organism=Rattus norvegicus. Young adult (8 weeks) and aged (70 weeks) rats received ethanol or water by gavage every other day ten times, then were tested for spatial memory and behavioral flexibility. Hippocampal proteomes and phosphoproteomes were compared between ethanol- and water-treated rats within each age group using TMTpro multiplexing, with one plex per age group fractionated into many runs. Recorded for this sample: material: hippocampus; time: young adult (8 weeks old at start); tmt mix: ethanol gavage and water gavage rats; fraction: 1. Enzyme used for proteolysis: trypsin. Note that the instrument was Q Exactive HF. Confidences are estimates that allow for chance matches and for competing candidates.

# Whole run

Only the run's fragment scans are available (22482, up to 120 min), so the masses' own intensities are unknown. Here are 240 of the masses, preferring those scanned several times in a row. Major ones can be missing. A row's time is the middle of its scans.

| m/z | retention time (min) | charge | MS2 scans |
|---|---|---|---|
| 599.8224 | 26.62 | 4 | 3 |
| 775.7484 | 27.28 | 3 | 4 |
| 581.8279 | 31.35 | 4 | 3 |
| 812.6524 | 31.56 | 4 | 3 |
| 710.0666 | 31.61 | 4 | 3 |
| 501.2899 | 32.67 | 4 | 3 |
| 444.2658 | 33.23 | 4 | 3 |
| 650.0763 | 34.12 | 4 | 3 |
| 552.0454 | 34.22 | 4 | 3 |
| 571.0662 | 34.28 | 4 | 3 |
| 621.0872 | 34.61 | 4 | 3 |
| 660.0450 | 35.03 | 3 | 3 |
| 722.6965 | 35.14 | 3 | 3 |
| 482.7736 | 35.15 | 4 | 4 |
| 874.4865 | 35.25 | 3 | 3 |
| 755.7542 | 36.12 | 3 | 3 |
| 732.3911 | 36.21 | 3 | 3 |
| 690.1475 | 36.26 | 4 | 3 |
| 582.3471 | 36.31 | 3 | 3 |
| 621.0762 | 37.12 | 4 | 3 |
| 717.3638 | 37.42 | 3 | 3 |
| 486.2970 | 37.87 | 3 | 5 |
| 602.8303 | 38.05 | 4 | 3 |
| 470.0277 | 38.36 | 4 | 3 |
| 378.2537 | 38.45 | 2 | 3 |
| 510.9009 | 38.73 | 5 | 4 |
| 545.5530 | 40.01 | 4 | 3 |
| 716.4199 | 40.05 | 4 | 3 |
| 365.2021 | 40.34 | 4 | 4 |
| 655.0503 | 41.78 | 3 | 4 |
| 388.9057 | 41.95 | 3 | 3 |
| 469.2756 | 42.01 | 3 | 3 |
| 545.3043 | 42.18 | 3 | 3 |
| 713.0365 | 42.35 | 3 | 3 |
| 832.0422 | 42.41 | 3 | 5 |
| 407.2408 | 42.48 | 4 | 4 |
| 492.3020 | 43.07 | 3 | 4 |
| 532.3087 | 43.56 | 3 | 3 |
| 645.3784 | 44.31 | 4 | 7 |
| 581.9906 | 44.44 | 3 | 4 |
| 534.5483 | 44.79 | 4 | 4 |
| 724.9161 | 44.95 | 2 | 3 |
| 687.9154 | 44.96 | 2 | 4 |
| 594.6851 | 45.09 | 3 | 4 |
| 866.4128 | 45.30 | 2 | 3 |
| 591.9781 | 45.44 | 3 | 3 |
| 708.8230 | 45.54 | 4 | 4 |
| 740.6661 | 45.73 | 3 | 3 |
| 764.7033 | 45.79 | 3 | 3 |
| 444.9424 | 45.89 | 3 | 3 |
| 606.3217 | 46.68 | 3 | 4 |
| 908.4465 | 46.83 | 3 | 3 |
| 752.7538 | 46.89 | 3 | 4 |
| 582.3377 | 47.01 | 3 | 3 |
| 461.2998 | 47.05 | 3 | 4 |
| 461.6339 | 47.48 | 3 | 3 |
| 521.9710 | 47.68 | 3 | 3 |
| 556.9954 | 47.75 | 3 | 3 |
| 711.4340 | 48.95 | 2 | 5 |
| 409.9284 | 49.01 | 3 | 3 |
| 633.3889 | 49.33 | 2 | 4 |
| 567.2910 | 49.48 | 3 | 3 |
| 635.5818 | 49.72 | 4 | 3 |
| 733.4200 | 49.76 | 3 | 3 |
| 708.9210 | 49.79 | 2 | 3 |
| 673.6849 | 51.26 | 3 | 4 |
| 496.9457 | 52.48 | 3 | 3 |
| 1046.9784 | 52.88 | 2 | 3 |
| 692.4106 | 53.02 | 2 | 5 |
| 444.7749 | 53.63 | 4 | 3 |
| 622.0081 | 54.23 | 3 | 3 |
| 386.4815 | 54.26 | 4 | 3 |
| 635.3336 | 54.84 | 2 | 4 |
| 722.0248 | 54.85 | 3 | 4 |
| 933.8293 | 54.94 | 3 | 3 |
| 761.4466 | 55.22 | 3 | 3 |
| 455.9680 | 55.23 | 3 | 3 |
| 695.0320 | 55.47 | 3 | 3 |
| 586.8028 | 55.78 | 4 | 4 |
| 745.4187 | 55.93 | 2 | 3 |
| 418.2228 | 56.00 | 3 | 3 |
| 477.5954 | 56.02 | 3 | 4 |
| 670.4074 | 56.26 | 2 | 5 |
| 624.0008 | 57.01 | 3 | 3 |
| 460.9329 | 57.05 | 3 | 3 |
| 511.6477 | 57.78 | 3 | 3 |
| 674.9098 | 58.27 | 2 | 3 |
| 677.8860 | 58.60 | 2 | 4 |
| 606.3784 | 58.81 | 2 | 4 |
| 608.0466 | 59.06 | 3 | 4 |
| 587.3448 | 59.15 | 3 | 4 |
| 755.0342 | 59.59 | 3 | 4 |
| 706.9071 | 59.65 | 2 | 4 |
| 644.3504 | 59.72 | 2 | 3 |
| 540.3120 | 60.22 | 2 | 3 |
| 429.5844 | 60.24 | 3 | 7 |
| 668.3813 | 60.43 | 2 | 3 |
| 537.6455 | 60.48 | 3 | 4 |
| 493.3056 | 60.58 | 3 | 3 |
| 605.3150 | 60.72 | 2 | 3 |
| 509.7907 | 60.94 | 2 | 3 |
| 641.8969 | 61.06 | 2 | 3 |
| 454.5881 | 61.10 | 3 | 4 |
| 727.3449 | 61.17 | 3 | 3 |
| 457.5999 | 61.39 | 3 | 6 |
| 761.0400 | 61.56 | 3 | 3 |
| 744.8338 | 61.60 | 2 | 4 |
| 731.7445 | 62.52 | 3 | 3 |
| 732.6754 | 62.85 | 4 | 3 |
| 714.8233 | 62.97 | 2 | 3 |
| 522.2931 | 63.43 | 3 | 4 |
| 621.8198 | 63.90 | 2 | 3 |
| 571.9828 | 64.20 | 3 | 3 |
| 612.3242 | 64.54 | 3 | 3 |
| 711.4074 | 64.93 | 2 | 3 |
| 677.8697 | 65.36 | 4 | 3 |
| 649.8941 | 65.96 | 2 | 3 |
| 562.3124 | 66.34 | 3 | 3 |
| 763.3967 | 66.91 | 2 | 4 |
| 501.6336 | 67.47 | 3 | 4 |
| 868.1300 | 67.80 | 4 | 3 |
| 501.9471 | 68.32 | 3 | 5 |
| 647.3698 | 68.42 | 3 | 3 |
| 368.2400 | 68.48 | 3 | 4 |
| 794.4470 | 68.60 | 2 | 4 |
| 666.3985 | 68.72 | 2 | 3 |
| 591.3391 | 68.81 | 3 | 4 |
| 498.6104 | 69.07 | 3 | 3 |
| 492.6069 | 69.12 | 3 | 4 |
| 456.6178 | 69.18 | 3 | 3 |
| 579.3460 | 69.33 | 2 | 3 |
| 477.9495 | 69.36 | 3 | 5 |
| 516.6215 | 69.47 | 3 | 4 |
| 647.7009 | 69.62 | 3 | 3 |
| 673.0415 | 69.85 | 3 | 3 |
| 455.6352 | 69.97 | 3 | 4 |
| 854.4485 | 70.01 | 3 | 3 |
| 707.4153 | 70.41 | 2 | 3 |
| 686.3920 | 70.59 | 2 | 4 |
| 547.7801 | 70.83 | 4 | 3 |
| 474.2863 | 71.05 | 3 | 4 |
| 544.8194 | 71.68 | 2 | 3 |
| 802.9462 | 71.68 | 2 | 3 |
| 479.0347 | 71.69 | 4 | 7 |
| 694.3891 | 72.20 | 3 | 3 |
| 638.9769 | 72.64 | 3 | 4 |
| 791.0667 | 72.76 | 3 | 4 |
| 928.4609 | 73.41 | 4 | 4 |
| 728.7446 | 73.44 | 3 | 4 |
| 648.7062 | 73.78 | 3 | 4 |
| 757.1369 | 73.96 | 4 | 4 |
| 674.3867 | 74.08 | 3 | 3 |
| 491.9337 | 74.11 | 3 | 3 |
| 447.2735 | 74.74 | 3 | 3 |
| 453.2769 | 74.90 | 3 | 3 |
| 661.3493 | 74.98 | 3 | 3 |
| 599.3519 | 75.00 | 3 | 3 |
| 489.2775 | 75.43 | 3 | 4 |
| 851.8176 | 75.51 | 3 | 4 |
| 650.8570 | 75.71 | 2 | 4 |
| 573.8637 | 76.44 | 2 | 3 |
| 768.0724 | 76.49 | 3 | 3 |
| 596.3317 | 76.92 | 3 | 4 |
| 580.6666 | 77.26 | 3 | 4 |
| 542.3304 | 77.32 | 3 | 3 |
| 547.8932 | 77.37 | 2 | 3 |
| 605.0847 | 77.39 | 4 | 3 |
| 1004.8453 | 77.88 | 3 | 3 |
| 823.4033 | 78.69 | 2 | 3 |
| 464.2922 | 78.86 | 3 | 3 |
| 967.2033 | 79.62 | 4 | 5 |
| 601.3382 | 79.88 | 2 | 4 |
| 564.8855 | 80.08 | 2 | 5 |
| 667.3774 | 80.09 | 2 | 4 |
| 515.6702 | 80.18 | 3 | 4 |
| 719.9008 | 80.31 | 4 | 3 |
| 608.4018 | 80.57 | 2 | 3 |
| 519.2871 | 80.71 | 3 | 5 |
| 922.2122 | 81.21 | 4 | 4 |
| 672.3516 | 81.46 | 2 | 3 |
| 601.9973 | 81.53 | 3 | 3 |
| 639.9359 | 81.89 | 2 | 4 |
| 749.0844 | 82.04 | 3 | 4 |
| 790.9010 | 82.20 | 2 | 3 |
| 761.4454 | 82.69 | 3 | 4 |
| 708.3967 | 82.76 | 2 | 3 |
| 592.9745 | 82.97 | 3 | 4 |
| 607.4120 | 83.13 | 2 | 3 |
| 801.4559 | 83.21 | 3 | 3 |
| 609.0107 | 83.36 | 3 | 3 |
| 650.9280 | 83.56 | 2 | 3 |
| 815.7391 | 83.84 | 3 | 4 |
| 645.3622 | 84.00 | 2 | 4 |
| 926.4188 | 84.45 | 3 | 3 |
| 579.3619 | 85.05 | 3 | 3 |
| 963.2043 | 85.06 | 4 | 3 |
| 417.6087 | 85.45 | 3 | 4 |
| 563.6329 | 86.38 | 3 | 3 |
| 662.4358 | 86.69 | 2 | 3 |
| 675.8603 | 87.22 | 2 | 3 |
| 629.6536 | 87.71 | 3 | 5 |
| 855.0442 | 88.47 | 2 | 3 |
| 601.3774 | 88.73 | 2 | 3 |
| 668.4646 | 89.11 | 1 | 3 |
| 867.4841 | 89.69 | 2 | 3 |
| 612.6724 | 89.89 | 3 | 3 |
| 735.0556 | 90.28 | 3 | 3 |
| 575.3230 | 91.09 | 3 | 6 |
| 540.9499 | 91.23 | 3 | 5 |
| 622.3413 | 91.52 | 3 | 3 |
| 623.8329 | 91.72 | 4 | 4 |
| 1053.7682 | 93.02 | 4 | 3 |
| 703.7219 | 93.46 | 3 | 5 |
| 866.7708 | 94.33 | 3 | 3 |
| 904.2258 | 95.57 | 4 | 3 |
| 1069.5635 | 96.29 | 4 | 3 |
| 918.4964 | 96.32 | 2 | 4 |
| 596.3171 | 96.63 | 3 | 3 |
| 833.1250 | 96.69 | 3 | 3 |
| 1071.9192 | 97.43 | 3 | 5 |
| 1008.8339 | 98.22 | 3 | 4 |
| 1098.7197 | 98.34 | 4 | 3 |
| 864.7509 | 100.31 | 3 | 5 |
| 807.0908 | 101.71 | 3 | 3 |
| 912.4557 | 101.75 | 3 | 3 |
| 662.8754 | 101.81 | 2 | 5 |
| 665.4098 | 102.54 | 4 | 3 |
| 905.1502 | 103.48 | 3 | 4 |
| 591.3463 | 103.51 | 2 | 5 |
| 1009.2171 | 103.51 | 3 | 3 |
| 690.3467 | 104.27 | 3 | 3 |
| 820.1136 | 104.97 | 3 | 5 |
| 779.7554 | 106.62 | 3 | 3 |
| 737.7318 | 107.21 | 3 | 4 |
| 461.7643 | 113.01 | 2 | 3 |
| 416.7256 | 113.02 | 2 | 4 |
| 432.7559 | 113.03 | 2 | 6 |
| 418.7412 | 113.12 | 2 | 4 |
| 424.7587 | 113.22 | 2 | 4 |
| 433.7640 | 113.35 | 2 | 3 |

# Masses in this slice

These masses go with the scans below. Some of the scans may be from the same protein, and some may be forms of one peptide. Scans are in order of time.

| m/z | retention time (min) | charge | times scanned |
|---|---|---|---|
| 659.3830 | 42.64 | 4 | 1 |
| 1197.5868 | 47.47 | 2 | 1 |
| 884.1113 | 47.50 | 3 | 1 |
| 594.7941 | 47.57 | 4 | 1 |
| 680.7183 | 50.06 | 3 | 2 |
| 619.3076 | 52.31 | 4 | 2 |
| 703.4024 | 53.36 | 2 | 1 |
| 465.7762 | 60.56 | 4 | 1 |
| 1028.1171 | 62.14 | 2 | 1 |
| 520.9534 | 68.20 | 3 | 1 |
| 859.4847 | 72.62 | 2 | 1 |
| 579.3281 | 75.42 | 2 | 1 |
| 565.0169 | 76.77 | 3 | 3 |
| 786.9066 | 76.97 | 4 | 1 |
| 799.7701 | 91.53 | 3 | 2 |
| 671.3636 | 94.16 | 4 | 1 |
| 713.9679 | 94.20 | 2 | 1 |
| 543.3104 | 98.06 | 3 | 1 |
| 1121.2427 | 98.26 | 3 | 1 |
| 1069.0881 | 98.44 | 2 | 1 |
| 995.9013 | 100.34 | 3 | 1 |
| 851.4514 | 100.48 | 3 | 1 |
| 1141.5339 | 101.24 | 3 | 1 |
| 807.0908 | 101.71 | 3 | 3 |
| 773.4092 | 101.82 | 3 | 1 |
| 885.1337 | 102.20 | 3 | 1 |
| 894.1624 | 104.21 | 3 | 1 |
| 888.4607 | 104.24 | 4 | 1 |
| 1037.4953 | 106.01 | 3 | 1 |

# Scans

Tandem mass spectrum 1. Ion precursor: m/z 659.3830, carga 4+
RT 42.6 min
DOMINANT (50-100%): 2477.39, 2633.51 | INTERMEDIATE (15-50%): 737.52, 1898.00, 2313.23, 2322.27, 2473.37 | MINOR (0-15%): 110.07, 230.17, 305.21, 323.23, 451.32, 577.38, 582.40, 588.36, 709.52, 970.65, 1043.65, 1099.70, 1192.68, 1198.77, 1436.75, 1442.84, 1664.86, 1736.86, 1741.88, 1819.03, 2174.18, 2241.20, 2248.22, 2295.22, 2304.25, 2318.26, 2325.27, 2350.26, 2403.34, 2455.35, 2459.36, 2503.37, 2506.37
Fragment matches:
305.21 → tag ion
451.32 → y1
709.52 → a1
737.52 → b1
970.65 → y3
1099.70 → y4
1192.68 → b5
1198.77 → y5
1436.75 → b7
1442.84 → y7
1664.86 → b9
1898.00 → y11
Suggested sequence: [TMTpro]-K[TMTpro]PENDEDVESK[TMTpro]K[TMTpro] - 99%

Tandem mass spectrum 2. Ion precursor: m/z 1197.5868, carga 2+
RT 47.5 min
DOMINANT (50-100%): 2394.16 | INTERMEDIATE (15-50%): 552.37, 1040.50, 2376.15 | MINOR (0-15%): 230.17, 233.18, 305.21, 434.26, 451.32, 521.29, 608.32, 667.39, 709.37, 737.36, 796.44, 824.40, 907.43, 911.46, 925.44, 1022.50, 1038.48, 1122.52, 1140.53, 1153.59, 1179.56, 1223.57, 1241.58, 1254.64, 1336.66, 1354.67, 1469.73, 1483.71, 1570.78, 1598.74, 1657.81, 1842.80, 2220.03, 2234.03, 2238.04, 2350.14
Fragment matches:
305.21 → tag ion
434.26 → b1
451.32 → y1
521.29 → b2
552.37 → y2
608.32 → b3
667.39 → y3
709.37 → a4
737.36 → b4
796.44 → y4
824.40 → b5
907.43 → b6-18
911.46 → y5
925.44 → b6
1022.50 → y6-18
1040.50 → y6
1122.52 → b8-18
1140.53 → b8
1153.59 → y7
1223.57 → b9-18
1241.58 → b9
1254.64 → y8
1336.66 → b10-18
1354.67 → b10
1469.73 → y10
1483.71 → b11
1570.78 → y11
1598.74 → b12
1657.81 → y12
1842.80 → b14
2394.16 → precursor
Suggested sequence: [TMTpro]-ESSESTNTTIEDEDTK[TMTpro] - 99%

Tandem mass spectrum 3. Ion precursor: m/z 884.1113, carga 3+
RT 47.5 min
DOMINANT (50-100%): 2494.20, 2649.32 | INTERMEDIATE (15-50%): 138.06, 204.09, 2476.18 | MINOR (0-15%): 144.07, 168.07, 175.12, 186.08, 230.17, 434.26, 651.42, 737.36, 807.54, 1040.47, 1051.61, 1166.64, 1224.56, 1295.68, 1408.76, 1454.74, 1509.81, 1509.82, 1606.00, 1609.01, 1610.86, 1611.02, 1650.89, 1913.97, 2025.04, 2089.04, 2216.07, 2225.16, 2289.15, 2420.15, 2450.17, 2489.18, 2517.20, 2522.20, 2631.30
Relative to scan 2, this peptide measures about 256.15 Da heavier. Shared peaks include that scan's b1 and b4. Shifted by that mass: that scan's y12 to 1913.97 (y14 here).
Fragment matches:
175.12 → y1
434.26 → b1
737.36 → b4
807.54 → y4
1040.47 → b7
1051.61 → y6
1166.64 → y7
1224.56 → b9-18
1295.68 → y8
1408.76 → y9
1509.81 → y10
1610.86 → y11
1913.97 → y14
Suggested sequence: [TMTpro]-ESSESTN[Deamidated]TTIEDEDTK[TMTpro]VR - 98%

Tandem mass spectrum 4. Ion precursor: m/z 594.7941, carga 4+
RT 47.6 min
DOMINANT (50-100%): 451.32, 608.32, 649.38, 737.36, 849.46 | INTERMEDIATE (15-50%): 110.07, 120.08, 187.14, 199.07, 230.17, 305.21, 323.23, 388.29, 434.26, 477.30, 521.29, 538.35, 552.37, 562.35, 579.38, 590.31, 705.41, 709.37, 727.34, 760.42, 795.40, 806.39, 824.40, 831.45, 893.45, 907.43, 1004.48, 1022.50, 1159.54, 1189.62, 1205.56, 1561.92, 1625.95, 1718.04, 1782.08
Compared with scan 2, this peptide measures about 18.01 Da lighter. Recurring here: scan 2's b1, b2, b3, b4, b5, y1 and y2. Moved by the same mass: that scan's y3 to 649.38, y5 to 893.45, y6 to 1022.50.
Fragment matches:
199.07 → internal D[Dehydrated]T
305.21 → tag ion
434.26 → b1
451.32 → y1
521.29 → b2
552.37 → y2
590.31 → b3-18
608.32 → b3
649.38 → y3
709.37 → a4
737.36 → b4
760.42 → y4-18
806.39 → b5-18
824.40 → b5
893.45 → y5
907.43 → b6-18
1004.48 → y6-18
1022.50 → y6
Suggested sequence: [TMTpro]-ESSESTNTTIEDED[Dehydrated]TK[TMTpro] - 85%

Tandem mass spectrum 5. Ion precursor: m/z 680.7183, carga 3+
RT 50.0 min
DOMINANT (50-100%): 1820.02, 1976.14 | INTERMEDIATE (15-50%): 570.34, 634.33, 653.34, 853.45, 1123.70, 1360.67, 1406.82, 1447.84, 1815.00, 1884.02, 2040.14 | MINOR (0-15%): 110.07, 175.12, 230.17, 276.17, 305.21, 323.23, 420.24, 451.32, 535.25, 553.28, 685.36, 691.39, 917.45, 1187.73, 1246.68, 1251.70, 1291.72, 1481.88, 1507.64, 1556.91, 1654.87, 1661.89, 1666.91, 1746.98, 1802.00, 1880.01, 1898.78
Fragment matches:
175.12 → y1
305.21 → tag ion
420.24 → b1
570.34 → y6-64
634.33 → y6
685.36 → y7-64
691.39 → b4
853.45 → y9-64
917.45 → y9
1123.70 → b5
1406.82 → b8
1556.91 → y13-64
2040.14 → precursor
Suggested sequence: [TMTpro]-DTGIK[TMTpro]PAN[Deamidated]GM[Oxidation]AAIR - 70%

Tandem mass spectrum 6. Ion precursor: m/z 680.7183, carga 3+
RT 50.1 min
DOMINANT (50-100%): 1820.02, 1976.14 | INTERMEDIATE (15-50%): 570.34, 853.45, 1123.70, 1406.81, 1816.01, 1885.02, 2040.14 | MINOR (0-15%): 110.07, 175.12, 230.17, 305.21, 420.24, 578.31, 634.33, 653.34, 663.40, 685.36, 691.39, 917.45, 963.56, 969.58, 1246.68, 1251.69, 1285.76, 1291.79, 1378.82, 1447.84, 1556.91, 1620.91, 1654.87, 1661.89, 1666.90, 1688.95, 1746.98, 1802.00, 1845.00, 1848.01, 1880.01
Fragment matches:
175.12 → y1
305.21 → tag ion
420.24 → b1
570.34 → y6-64
578.31 → b3
634.33 → y6
663.40 → a4
685.36 → y7-64
691.39 → b4
853.45 → y9-64
917.45 → y9
1123.70 → b5
1285.76 → y10-64
1291.79 → b7
1378.82 → a8
1406.81 → b8
1556.91 → y13-64
1620.91 → y13
1688.95 → b12-64
1848.01 → b13-18
2040.14 → precursor
Suggested sequence: [TMTpro]-DTGIK[TMTpro]PAN[Deamidated]GM[Oxidation]AAIR - 99%

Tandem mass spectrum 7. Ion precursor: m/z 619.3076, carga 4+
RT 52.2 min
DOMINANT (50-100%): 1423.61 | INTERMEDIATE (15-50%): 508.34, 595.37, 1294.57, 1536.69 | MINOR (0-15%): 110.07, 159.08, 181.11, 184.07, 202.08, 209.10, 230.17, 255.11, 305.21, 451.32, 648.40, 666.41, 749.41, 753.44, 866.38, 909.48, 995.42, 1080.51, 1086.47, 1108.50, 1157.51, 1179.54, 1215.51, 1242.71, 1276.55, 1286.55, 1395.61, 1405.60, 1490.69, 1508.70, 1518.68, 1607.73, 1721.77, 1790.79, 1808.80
Fragment matches:
110.07 → imm H
159.08 → internal SA
181.11 → a2
184.07 → internal NS-18
202.08 → internal NS
209.10 → b2
305.21 → tag ion
451.32 → y1
508.34 → y2
595.37 → y3
648.40 → y4-18
666.41 → y4
753.44 → y5
866.38 → b7
995.42 → b8
1080.51 → a9
1108.50 → b9
1179.54 → b10
1276.55 → b11-18
1294.57 → b11
1395.61 → a12
1405.60 → b12-18
1423.61 → b12
1508.70 → a13
1518.68 → b13-18
1536.69 → b13
1607.73 → b14
1721.77 → b15
1790.79 → b16-18
1808.80 → b16
Suggested sequence: HAEQERDELADEIANSASGK[TMTpro] - 99%

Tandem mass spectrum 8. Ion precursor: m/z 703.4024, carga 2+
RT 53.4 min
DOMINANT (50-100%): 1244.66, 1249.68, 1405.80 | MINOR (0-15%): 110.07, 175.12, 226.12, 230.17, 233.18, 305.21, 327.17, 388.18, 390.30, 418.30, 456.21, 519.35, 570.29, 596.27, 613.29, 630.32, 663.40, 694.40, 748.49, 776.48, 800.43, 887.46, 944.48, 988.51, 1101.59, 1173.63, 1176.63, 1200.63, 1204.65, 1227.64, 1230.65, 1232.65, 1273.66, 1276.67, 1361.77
Fragment matches:
175.12 → y1
305.21 → tag ion
388.18 → y3-17
390.30 → a1
418.30 → b1
519.35 → b2
613.29 → y5-17
630.32 → y5
663.40 → b4
694.40 → precursor-18^2
748.49 → a5
776.48 → b5
800.43 → y7
887.46 → y8
988.51 → y9
1405.80 → precursor
Suggested sequence: [TMTpro]-ITSGIPQTER - 99%

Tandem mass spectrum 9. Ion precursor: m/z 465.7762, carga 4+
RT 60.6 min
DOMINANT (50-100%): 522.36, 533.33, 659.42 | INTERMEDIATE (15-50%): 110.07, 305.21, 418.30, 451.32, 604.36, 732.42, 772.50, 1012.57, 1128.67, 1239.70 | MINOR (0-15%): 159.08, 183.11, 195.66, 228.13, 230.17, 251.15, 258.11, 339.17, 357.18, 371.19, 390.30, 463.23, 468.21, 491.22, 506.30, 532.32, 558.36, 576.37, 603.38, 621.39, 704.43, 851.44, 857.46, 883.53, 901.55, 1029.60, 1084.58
Fragment matches:
110.07 → imm H
228.13 → internal QV
251.15 → internal LH
258.11 → internal QE
305.21 → tag ion
339.17 → internal VQE-18
357.18 → internal VQE
371.19 → internal QEL
390.30 → a1
418.30 → b1
451.32 → y1
506.30 → y6-18^2
522.36 → y2
533.33 → b2
576.37 → a3
604.36 → b3
659.42 → y3
704.43 → a4
732.42 → b4
772.50 → y4
883.53 → y5-18
901.55 → y5
1012.57 → y6-17
1029.60 → y6
1128.67 → y7
1239.70 → y8-17
Suggested sequence: [TMTpro]-LDAQVQELHAK[TMTpro] - 99%

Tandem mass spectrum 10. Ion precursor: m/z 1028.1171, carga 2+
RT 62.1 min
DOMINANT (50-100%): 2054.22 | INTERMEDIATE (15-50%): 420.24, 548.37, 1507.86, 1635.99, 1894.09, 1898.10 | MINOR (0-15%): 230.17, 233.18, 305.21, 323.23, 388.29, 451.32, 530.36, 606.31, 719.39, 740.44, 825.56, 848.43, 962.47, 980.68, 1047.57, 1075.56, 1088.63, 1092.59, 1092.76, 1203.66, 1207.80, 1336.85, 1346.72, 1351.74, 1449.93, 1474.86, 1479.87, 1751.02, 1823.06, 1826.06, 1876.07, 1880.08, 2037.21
Fragment matches:
305.21 → tag ion
420.24 → b1
451.32 → y1
530.36 → y2-18
548.37 → y2
606.31 → b3
719.39 → b4
848.43 → b5
962.47 → b6
980.68 → y3
1047.57 → a7
1075.56 → b7
1207.80 → y5
1336.85 → y6
1449.93 → y7
1479.87 → a8
1507.86 → b8
1635.99 → y9
Suggested sequence: [TMTpro]-N[Deamidated]GELENIK[TMTpro]PK[TMTpro] - 99%

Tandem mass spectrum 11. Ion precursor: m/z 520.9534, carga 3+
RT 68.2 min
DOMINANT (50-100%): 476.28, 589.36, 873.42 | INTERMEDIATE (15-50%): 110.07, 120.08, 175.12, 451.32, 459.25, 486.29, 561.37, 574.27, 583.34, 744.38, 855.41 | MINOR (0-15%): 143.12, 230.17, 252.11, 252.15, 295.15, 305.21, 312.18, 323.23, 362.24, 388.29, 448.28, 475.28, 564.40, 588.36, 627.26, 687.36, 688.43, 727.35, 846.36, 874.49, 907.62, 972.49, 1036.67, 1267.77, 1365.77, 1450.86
Fragment matches:
110.07 → imm H
120.08 → imm F
175.12 → y1
295.15 → y2-17
305.21 → tag ion
312.18 → y2
362.24 → b1
448.28 → a2
459.25 → y3
476.28 → b2
561.37 → a3
574.27 → y4
589.36 → b3
687.36 → y5
688.43 → b4
727.35 → y6-17
744.38 → y6
855.41 → y7-18
873.42 → y7
874.49 → b6
972.49 → y8
Suggested sequence: [TMTpro]-GNLVEGLDFHR - 99%

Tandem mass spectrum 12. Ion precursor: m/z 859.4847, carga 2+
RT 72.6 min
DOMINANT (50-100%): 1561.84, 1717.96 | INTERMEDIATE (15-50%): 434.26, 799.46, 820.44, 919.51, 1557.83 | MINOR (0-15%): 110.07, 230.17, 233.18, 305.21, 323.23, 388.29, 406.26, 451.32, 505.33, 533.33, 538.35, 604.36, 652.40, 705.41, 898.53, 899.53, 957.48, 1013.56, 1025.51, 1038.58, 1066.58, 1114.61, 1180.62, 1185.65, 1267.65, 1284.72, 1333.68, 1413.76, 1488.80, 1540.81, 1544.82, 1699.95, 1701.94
Fragment matches:
305.21 → tag ion
406.26 → a1
434.26 → b1
451.32 → y1
505.33 → a2
533.33 → b2
538.35 → y2
604.36 → b3
652.40 → y3
705.41 → b4
799.46 → y4
820.44 → b5
898.53 → y5
899.53 → y5 iso1
919.51 → b6
1013.56 → y6
1038.58 → a7
1066.58 → b7
1114.61 → y7
1180.62 → b8
1185.65 → y8
1267.65 → b9
1284.72 → y9
1717.96 → precursor
Suggested sequence: [TMTpro]-EVATDVFNSK[TMTpro] - 99%

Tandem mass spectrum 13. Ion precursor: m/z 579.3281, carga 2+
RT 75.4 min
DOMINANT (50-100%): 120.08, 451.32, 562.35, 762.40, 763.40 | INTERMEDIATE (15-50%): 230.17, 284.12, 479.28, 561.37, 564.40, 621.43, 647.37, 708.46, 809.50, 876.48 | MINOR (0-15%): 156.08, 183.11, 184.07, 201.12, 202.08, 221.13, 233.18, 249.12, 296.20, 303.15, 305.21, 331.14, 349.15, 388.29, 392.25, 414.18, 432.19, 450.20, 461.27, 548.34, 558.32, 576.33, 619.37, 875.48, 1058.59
Fragment matches:
120.08 → imm F
184.07 → b3-18
202.08 → b3
305.21 → tag ion
331.14 → b4-18
349.15 → b4
451.32 → y1
809.50 → y5
Suggested sequence: SGGFSITGK[TMTpro] - 50%

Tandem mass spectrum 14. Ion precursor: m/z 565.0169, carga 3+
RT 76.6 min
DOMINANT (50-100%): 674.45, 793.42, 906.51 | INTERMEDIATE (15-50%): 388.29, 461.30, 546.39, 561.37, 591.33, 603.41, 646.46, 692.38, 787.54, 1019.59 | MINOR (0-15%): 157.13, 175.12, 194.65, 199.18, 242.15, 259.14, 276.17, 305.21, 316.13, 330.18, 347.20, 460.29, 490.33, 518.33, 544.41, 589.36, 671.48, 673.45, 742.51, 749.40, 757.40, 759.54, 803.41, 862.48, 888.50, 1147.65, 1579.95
Fragment matches:
175.12 → y1
242.15 → internal GAI
259.14 → y2-17
276.17 → y2
305.21 → tag ion
330.18 → y3-17
347.20 → y3
460.29 → y4
490.33 → internal K[TMTpro]G
546.39 → b2
561.37 → internal K[TMTpro]GA
591.33 → y5
603.41 → b3
646.46 → a4
674.45 → b4
692.38 → y6
759.54 → a5
787.54 → b5
793.42 → y7
888.50 → y8-18
906.51 → y8
1019.59 → y9
1147.65 → y11
1579.95 → y12
Suggested sequence: LK[TMTpro]GAILTTMLATR - 99%

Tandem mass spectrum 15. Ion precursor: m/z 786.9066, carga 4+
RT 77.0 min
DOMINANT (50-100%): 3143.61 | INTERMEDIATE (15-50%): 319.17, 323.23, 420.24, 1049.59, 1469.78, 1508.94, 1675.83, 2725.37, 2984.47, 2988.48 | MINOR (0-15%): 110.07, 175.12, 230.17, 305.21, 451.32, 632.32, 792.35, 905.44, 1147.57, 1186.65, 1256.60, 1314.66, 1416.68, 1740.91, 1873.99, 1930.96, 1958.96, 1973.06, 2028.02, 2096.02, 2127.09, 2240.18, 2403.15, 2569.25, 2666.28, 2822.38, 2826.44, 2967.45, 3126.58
Fragment matches: no ion series assigned
Suggested sequence: no reliable match

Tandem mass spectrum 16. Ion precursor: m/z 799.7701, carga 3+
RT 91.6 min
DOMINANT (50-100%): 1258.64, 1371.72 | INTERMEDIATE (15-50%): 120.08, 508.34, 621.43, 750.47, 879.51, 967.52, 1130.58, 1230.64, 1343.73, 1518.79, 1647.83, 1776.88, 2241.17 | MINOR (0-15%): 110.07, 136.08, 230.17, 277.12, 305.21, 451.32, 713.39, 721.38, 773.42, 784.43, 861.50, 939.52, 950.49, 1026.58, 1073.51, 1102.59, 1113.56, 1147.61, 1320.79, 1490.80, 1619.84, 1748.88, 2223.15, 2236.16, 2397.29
Fragment matches:
120.08 → imm F
136.08 → imm Y
277.12 → internal FE
305.21 → tag ion
451.32 → y1
508.34 → y2
621.43 → y3
750.47 → y4
861.50 → y5-18
879.51 → y5
939.52 → a5
950.49 → b5-17
967.52 → b5
1026.58 → y6
1102.59 → a6
1113.56 → b6-17
1130.58 → b6
1230.64 → a7
1258.64 → b7
1343.73 → a8
1371.72 → b8
1490.80 → a9
1518.79 → b9
1619.84 → a10
1647.83 → b10
1748.88 → a11
1776.88 → b11
2397.29 → precursor
Suggested sequence: [TMTpro]-RFTEEYQLFEELGK[TMTpro] - 99%

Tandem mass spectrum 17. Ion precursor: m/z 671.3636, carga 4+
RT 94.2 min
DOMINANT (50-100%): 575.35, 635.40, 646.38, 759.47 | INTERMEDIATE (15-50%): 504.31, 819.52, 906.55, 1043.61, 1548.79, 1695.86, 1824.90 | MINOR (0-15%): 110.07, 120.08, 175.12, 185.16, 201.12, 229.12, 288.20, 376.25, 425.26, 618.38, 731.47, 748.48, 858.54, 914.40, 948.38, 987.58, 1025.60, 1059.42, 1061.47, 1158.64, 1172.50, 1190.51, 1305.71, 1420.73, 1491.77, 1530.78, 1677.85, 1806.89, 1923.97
Fragment matches:
110.07 → imm H
120.08 → imm F
175.12 → y1
201.12 → internal VE-28
229.12 → internal VE
288.20 → y2
376.25 → b1
425.26 → y3
504.31 → b2
575.35 → b3
635.40 → y5
646.38 → b4
731.47 → a5
748.48 → y6
759.47 → b5
819.52 → y7
858.54 → b6
906.55 → y8
987.58 → b7
1025.60 → y9-18
1043.61 → y9
1158.64 → y10
1305.71 → y11
1420.73 → y12
1491.77 → y13
1530.78 → y14-18
1548.79 → y14
1677.85 → y15-18
1695.86 → y15
1806.89 → y16-18
1824.90 → y16
1923.97 → y17
Suggested sequence: [TMTpro]-AQAALVEFGADFDHSAIPIHIR - 99%

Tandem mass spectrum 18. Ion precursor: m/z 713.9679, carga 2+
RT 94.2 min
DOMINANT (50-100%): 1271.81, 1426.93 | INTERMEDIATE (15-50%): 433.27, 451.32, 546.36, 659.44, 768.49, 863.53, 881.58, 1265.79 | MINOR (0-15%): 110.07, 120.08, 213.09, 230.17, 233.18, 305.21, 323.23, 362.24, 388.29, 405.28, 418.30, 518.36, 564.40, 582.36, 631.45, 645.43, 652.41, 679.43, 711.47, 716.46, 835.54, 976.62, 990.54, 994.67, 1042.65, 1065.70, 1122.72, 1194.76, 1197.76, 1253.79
Fragment matches:
120.08 → imm F
305.21 → tag ion
362.24 → b1
405.28 → a2
433.27 → b2
451.32 → y1
518.36 → a3
546.36 → b3
564.40 → y2
631.45 → a4
659.44 → b4
711.47 → y3
716.46 → b5
768.49 → y4
835.54 → a6
863.53 → b6
881.58 → y5
976.62 → b7
994.67 → y6
1065.70 → y7
1426.93 → precursor
Suggested sequence: [TMTpro]-GAIIGFLK[TMTpro] - 99%

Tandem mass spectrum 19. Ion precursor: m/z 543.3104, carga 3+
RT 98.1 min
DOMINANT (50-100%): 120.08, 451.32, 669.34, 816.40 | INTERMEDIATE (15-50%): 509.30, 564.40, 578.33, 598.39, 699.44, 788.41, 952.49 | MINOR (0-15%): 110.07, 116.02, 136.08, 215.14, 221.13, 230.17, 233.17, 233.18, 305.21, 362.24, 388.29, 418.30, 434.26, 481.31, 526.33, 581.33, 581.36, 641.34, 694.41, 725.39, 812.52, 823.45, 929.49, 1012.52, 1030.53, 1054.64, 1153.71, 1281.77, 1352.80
Fragment matches:
120.08 → imm F
215.14 → internal IT
305.21 → tag ion
362.24 → b1
451.32 → y1
481.31 → a2
509.30 → b2
581.36 → y2-17
598.39 → y2
641.34 → a3
669.34 → b3
699.44 → y3
788.41 → a4
812.52 → y4
816.40 → b4
929.49 → b5
1012.52 → b6-18
1030.53 → b6
Suggested sequence: [TMTpro]-GFC[Carbamidomethyl]FITFK[TMTpro] - 99%

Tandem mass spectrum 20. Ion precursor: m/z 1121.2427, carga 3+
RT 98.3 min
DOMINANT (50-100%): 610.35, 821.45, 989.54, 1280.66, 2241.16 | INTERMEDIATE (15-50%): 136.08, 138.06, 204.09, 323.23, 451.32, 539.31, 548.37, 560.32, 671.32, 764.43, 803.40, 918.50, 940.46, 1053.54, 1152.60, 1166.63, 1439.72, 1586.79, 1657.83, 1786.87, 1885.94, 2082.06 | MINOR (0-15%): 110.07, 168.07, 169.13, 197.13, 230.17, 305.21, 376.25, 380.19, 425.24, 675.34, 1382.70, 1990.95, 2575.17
Fragment matches:
110.07 → imm H
136.08 → imm Y
169.13 → internal PV-28
197.13 → internal PV
305.21 → tag ion
376.25 → b1
380.19 → internal PGGPA
425.24 → internal PVVE
539.31 → b2
560.32 → y5
610.35 → b3
675.34 → y6
764.43 → b5
803.40 → y7
821.45 → b6
918.50 → b7
940.46 → y8
989.54 → b8
1053.54 → y9
1152.60 → b9
1166.63 → y10
1280.66 → b10
1382.70 → y12
1439.72 → y13
1586.79 → y14
1657.83 → y15
1786.87 → y16
1885.94 → y17
2082.06 → y19
Suggested sequence: [TMTpro]-AYAPGGPAYQPVVEAFGTDILHQDGTINR - 99%

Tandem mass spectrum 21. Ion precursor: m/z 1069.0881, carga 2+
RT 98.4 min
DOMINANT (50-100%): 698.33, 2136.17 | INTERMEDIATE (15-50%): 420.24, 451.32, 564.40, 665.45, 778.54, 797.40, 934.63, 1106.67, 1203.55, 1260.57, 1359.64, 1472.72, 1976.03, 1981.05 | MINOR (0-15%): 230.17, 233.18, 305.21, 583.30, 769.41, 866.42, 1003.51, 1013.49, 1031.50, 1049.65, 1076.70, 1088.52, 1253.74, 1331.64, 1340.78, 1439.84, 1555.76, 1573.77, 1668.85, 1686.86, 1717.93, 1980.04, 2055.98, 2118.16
Fragment matches:
305.21 → tag ion
420.24 → b1
451.32 → y1
564.40 → y2
583.30 → b2
665.45 → y3
698.33 → b3
769.41 → a4
778.54 → y4
797.40 → b4
866.42 → b5-18
934.63 → y6
1003.51 → a6
1013.49 → b6-18
1031.50 → b6
1049.65 → y7
1088.52 → b7
1106.67 → y8
1203.55 → b8
1253.74 → y9
1260.57 → b9
1331.64 → a10
1340.78 → y10
1359.64 → b10
1439.84 → y11
1472.72 → b11
1555.76 → b12-18
1573.77 → b12
1668.85 → b13-18
1686.86 → b13
1717.93 → y13
Suggested sequence: [TMTpro]-DYDVSFGDGVLTIK[TMTpro] - 99%

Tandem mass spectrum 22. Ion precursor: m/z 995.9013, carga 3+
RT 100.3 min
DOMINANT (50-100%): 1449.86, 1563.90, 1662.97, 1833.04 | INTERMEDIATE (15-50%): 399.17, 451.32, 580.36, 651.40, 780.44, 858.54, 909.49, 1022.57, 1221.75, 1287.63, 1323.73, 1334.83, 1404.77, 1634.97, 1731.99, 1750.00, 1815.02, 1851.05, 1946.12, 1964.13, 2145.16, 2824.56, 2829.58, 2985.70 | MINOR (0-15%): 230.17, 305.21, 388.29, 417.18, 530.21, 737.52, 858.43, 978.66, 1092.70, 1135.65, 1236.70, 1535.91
Fragment matches:
305.21 → tag ion
451.32 → y1
580.36 → y2
651.40 → y3
737.52 → b1
780.44 → y4
909.49 → y5
978.66 → b3
1022.57 → y6
1092.70 → b4
1135.65 → y7
1221.75 → b5
1236.70 → y8
1323.73 → y9
1334.83 → b6
1449.86 → b7
1535.91 → a8
1563.90 → b8
1634.97 → a9
1662.97 → b9
1731.99 → b10-18
1750.00 → b10
1833.04 → b11-18
1851.05 → b11
1946.12 → b12-18
1964.13 → b12
2985.70 → precursor
Suggested sequence: [TMTpro]-K[TMTpro]LQNELDNVSTLLEEAEK[TMTpro] - 99%

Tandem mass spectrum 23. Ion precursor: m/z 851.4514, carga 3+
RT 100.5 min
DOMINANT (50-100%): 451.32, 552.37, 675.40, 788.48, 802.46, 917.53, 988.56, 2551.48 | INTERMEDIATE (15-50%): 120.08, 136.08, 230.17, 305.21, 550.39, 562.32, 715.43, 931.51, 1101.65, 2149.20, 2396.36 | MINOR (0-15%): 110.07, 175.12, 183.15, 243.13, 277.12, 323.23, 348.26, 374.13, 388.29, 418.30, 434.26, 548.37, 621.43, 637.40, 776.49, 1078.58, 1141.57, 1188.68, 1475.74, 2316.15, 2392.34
Fragment matches:
120.08 → imm F
136.08 → imm Y
243.13 → internal IE
277.12 → internal FE
305.21 → tag ion
374.13 → internal SNGD
434.26 → b1
451.32 → y1
552.37 → y2
562.32 → b2
675.40 → b3
715.43 → y3
788.48 → b4
802.46 → y4
917.53 → b5
931.51 → y5
988.56 → b6
1078.58 → y6
1101.65 → b7
1188.68 → b8
Suggested sequence: [TMTpro]-EQLIEAISNGDFESYTK[TMTpro] - 99%

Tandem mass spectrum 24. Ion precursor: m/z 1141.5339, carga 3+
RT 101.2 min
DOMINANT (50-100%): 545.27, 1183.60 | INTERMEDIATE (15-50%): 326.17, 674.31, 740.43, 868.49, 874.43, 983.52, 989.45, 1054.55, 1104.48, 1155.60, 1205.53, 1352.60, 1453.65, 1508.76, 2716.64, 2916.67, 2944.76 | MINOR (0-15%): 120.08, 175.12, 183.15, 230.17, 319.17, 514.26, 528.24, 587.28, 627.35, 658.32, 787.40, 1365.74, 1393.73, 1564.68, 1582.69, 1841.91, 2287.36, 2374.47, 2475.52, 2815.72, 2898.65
Fragment matches:
120.08 → imm F
175.12 → y1
319.17 → y3
326.17 → internal PLD
514.26 → b4
528.24 → y5-17
545.27 → y5
587.28 → internal PLDFN
627.35 → b5
658.32 → internal PLDFNA
674.31 → y6
740.43 → b6
787.40 → y7
868.49 → b7
874.43 → y8
983.52 → b8
989.45 → y9
1054.55 → b9
1104.48 → y10
1155.60 → a10
1183.60 → b10
1205.53 → y11
1352.60 → y12
1365.74 → a12
1393.73 → b12
1453.65 → y13
1508.76 → b13
1564.68 → y14-18
1582.69 → y14
Suggested sequence: DRIELLQDAEPLDFNAETFTDDSLEPESGR - 99%

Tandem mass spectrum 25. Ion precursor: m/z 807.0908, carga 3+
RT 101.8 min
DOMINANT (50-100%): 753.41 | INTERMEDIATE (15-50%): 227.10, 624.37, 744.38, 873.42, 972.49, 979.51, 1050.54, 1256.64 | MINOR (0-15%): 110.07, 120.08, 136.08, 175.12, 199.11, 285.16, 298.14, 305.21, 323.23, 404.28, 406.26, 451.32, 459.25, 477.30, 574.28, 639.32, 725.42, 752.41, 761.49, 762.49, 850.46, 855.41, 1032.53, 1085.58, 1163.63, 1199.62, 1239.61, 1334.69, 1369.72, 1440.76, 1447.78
Against scan 11, this peptide measures about 858.41 Da heavier. The peaks in common include scan 11's y1, y3, y4, y6, y7 and y8. Moved by the same mass: that scan's b2 to 1334.69 (b10 here), b3 to 1447.78 (b11 here).
Fragment matches:
110.07 → imm H
120.08 → imm F
175.12 → y1
199.11 → internal EP-28
227.10 → internal EP
285.16 → internal LGN
298.14 → internal PEA
305.21 → tag ion
406.26 → b1
459.25 → y3
477.30 → b2
574.28 → y4
624.37 → b3
725.42 → a4
744.38 → y6
753.41 → b4
850.46 → b5
855.41 → y7-18
873.42 → y7
972.49 → y8
979.51 → b6
1032.53 → b7-18
1050.54 → b7
1085.58 → y9
1163.63 → b8
1199.62 → y10
1239.61 → y11-17
1256.64 → y11
1334.69 → b10
1369.72 → y12
1440.76 → y13
1447.78 → b11
Suggested sequence: [TMTpro]-TAFEPEALGNLVEGLDFHR - 99%

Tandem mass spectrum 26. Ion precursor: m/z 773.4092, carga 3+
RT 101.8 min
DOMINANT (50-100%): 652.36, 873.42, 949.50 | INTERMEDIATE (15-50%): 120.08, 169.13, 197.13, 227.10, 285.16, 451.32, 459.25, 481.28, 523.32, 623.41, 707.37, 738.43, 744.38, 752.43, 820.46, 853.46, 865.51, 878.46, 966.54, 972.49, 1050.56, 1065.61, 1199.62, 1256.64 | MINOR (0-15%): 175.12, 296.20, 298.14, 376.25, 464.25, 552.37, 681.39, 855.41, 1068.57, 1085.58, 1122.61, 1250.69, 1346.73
Against scan 25, the neutral mass is about 101.04 Da lighter. Recurring here: that scan's y1, y3, y6, y7, y8, y9, y10 and y11. Moved by the same mass: that scan's b2 to 376.25 (b1 here), b3 to 523.32 (b2 here), b4 to 652.36 (b3 here), b6 to 878.46 (b5 here), b7 to 949.50 (b6 here).
Fragment matches:
120.08 → imm F
175.12 → y1
227.10 → internal EP
285.16 → internal LGN
298.14 → internal PEA
376.25 → b1
459.25 → y3
523.32 → b2
652.36 → b3
744.38 → y6
855.41 → y7-18
873.42 → y7
878.46 → b5
949.50 → b6
972.49 → y8
1085.58 → y9
1199.62 → y10
1256.64 → y11
1346.73 → b10
Suggested sequence: [TMTpro]-AFEPEALGNLVEGLDFHR - 99%

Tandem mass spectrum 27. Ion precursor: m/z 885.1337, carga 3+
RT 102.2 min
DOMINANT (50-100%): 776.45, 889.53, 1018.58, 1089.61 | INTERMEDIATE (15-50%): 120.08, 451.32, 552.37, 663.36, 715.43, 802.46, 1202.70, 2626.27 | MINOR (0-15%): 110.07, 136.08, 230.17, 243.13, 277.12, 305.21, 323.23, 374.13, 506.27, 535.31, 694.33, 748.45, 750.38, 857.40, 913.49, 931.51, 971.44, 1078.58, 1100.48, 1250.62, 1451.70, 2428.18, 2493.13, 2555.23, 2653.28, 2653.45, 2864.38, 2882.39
Relative to scan 23, this peptide measures about 101.05 Da heavier. Recurring here: scan 23's y1, y2, y3, y4, y5 and y6. Shifted by that mass: that scan's b1 to 535.31 (b2 here), b2 to 663.36 (b3 here), b3 to 776.45 (b4 here), b4 to 889.53 (b5 here), b5 to 1018.58 (b6 here).
Fragment matches:
120.08 → imm F
136.08 → imm Y
243.13 → internal IE
277.12 → internal FE
305.21 → tag ion
374.13 → internal SNGD
451.32 → y1
535.31 → b2
552.37 → y2
663.36 → b3
715.43 → y3
748.45 → a4
776.45 → b4
802.46 → y4
889.53 → b5
913.49 → y5-18
931.51 → y5
1018.58 → b6
1078.58 → y6
1089.61 → b7
1202.70 → b8
1250.62 → y8
1451.70 → y10
Suggested sequence: [TMTpro]-TEQLIEAISNGDFESYTK[TMTpro] - 99%

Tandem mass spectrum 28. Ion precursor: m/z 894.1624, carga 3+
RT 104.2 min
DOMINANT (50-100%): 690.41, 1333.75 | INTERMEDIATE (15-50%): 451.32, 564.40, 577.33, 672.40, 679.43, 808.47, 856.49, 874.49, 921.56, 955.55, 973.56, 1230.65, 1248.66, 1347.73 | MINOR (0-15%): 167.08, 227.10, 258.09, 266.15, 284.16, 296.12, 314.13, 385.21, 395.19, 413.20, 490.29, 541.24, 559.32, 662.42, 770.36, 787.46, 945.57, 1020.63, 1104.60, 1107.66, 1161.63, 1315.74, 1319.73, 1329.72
Fragment matches:
227.10 → internal PE
266.15 → internal PSV-18
284.16 → internal PSV
296.12 → internal PES-18
314.13 → internal PES
385.21 → internal SLPS
413.20 → internal SVPE
451.32 → y1
490.29 → b2
559.32 → b3-18
564.40 → y2
577.33 → b3
662.42 → a4
672.40 → b4-18
679.43 → y3
690.41 → b4
787.46 → b5
808.47 → y4
856.49 → b6-18
874.49 → b6
921.56 → y5
945.57 → a7
955.55 → b7-18
973.56 → b7
1020.63 → y6
1104.60 → b8
1107.66 → y7
1161.63 → b9
1230.65 → b10-18
1248.66 → b10
1315.74 → y9-18
1319.73 → a11
1329.72 → b11-18
1333.75 → y9
1347.73 → b11
Suggested sequence: [TMTpro]-GQSLPSVMGSVPESVLEDIK[TMTpro] - 99%

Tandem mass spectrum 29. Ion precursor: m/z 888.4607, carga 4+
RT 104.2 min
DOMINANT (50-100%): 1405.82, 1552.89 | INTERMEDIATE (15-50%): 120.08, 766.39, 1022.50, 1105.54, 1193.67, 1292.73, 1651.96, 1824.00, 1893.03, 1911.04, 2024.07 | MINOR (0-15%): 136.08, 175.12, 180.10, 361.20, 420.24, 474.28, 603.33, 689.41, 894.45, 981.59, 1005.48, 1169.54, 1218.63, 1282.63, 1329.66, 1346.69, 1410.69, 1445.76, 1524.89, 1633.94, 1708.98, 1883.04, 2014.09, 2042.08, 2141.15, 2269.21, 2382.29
Fragment matches:
120.08 → imm F
136.08 → imm Y
175.12 → y1
361.20 → y2
420.24 → b1
474.28 → y3
603.33 → y4
766.39 → y5
894.45 → y6
981.59 → b3
1005.48 → y7-17
1022.50 → y7
1105.54 → y8-64
1169.54 → y8
1193.67 → b5
1218.63 → y9-64
1282.63 → y9
1292.73 → b6
1346.69 → y10-64
1405.82 → b7
1410.69 → y10
1445.76 → y11-64
1524.89 → a8
1552.89 → b8
1633.94 → b9-18
1651.96 → b9
1708.98 → b10
1824.00 → b11
1883.04 → a12
1893.03 → b12-18
1911.04 → b12
2014.09 → a13
2024.07 → b13-18
2042.08 → b13
2141.15 → b14
2269.21 → b15
2382.29 → b16
Suggested sequence: [TMTpro]-DK[TMTpro]EPDVLFVGDSMVQLM[Oxidation]QQYEIWR - 99%

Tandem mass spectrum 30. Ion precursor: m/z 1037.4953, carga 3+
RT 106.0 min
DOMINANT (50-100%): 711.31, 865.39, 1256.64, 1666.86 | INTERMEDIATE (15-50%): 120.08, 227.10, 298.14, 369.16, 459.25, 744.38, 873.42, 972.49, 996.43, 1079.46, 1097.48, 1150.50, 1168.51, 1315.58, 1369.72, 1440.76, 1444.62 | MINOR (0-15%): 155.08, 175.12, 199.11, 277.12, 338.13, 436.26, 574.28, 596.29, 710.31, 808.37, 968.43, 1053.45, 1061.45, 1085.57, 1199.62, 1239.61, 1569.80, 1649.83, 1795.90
Relative to scan 25, this peptide measures about 691.21 Da heavier. Recurring here: scan 25's y6, y7, y8, y9, y10, y11, y12 and y13. Shifted by that mass: scan 25's b1 to 1097.48 (b7 here), b2 to 1168.51 (b8 here), b3 to 1315.58 (b9 here), b4 to 1444.62 (b10 here).
Fragment matches:
120.08 → imm F
155.08 → internal PG
175.12 → y1
199.11 → internal EP-28
227.10 → internal EP
277.12 → internal FE
298.14 → internal PEA
436.26 → b1
459.25 → y3
574.28 → y4
596.29 → b2
711.31 → b3
744.38 → y6
808.37 → b4
865.39 → b5
873.42 → y7
968.43 → a6
972.49 → y8
996.43 → b6
1079.46 → b7-18
1085.57 → y9
1097.48 → b7
1150.50 → b8-18
1168.51 → b8
1199.62 → y10
1239.61 → y11-17
1256.64 → y11
1315.58 → b9
1369.72 → y12
1440.76 → y13
1444.62 → b10
1569.80 → y14
1649.83 → y15-17
1666.86 → y15
1795.90 → y16
Suggested sequence: [TMTpro]-MC[Carbamidomethyl]DPGMTAFEPEALGNLVEGLDFHR - 99%

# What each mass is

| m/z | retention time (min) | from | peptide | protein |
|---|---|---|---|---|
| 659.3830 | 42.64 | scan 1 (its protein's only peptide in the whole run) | [TMTpro]-K[TMTpro]PENDEDVESK[TMTpro]K[TMTpro] | Slc39a6 (rests on one peptide) |
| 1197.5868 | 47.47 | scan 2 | [TMTpro]-ESSESTNTTIEDEDTK[TMTpro] | Camk2a |
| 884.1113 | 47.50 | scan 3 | [TMTpro]-ESSESTN[Deamidated]TTIEDEDTK[TMTpro]VR | Camk2a |
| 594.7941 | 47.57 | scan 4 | [TMTpro]-ESSESTNTTIEDED[Dehydrated]TK[TMTpro] | Camk2a |
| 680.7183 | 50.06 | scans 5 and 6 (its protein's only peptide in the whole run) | [TMTpro]-DTGIK[TMTpro]PAN[Deamidated]GM[Oxidation]AAIR | Slc15a2 (rests on one peptide) |
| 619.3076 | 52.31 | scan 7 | HAEQERDELADEIANSASGK[TMTpro] | Myh10 |
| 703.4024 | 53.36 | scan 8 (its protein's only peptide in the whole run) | [TMTpro]-ITSGIPQTER | Sarnp (rests on one peptide) |
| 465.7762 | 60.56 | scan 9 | [TMTpro]-LDAQVQELHAK[TMTpro] | Myh10 |
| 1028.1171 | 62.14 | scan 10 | [TMTpro]-N[Deamidated]GELENIK[TMTpro]PK[TMTpro] | Pafah1b2 |
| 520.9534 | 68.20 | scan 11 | [TMTpro]-GNLVEGLDFHR | Camk2a |
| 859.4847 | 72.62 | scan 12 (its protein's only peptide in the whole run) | [TMTpro]-EVATDVFNSK[TMTpro] | Tnfaip8 (rests on one peptide) |
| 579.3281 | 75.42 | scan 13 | SGGFSITGK[TMTpro] (only a guess) | Lmbrd2, if the peptide is right |
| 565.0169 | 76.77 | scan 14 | LK[TMTpro]GAILTTMLATR | Camk2a (or a close relative) |
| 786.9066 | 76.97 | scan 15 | unlabelled | - |
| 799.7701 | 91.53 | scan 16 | [TMTpro]-RFTEEYQLFEELGK[TMTpro] | Camk2a |
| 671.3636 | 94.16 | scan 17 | [TMTpro]-AQAALVEFGADFDHSAIPIHIR | Pnma8b |
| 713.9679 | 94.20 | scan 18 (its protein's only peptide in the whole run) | [TMTpro]-GAIIGFLK[TMTpro] | Atat1 (rests on one peptide) |
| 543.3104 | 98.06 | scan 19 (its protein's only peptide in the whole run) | [TMTpro]-GFC[Carbamidomethyl]FITFK[TMTpro] | Hnrnpd (rests on one peptide) |
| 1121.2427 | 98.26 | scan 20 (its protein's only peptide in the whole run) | [TMTpro]-AYAPGGPAYQPVVEAFGTDILHQDGTINR | Coasy (rests on one peptide) |
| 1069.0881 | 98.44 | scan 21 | [TMTpro]-DYDVSFGDGVLTIK[TMTpro] | Fxn |
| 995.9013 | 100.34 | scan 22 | [TMTpro]-K[TMTpro]LQNELDNVSTLLEEAEK[TMTpro] | Myh10 |
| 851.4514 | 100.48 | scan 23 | [TMTpro]-EQLIEAISNGDFESYTK[TMTpro] | Camk2a |
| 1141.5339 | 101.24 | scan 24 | DRIELLQDAEPLDFNAETFTDDSLEPESGR | Lmbrd2 |
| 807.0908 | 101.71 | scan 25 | [TMTpro]-TAFEPEALGNLVEGLDFHR | Camk2a |
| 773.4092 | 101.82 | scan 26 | [TMTpro]-AFEPEALGNLVEGLDFHR | Camk2a |
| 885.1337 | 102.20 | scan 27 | [TMTpro]-TEQLIEAISNGDFESYTK[TMTpro] | Camk2a |
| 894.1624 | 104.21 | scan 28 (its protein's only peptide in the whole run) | [TMTpro]-GQSLPSVMGSVPESVLEDIK[TMTpro] | Actr10 (rests on one peptide) |
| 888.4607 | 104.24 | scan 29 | [TMTpro]-DK[TMTpro]EPDVLFVGDSMVQLM[Oxidation]QQYEIWR | Pafah1b2 |
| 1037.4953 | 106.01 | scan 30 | [TMTpro]-MC[Carbamidomethyl]DPGMTAFEPEALGNLVEGLDFHR | Camk2a |

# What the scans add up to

- Scans 2, 3, 4, 11, 14, 16, 23, 25, 26, 27 and 30: 10 peptides of Calcium/calmodulin-dependent protein kinase type II subunit alpha (Camk2a, P11275). These scans cover residues 8-21, 299-311, 329-346 and 354-396 of its 478 residues. 1 of the peptides could also come from a close relative.
- Scans 7, 9 and 22: 3 peptides of Myosin-10 (Myh10, Q9JLT0). These scans cover residues 1257-1267, 1284-1301 and 1705-1724 of its 1976 residues.
- Scans 10 and 29: 2 peptides of Platelet-activating factor acetylhydrolase IB subunit alpha2 (Pafah1b2, O35264). These scans cover residues 37-60 and 87-96 of its 229 residues.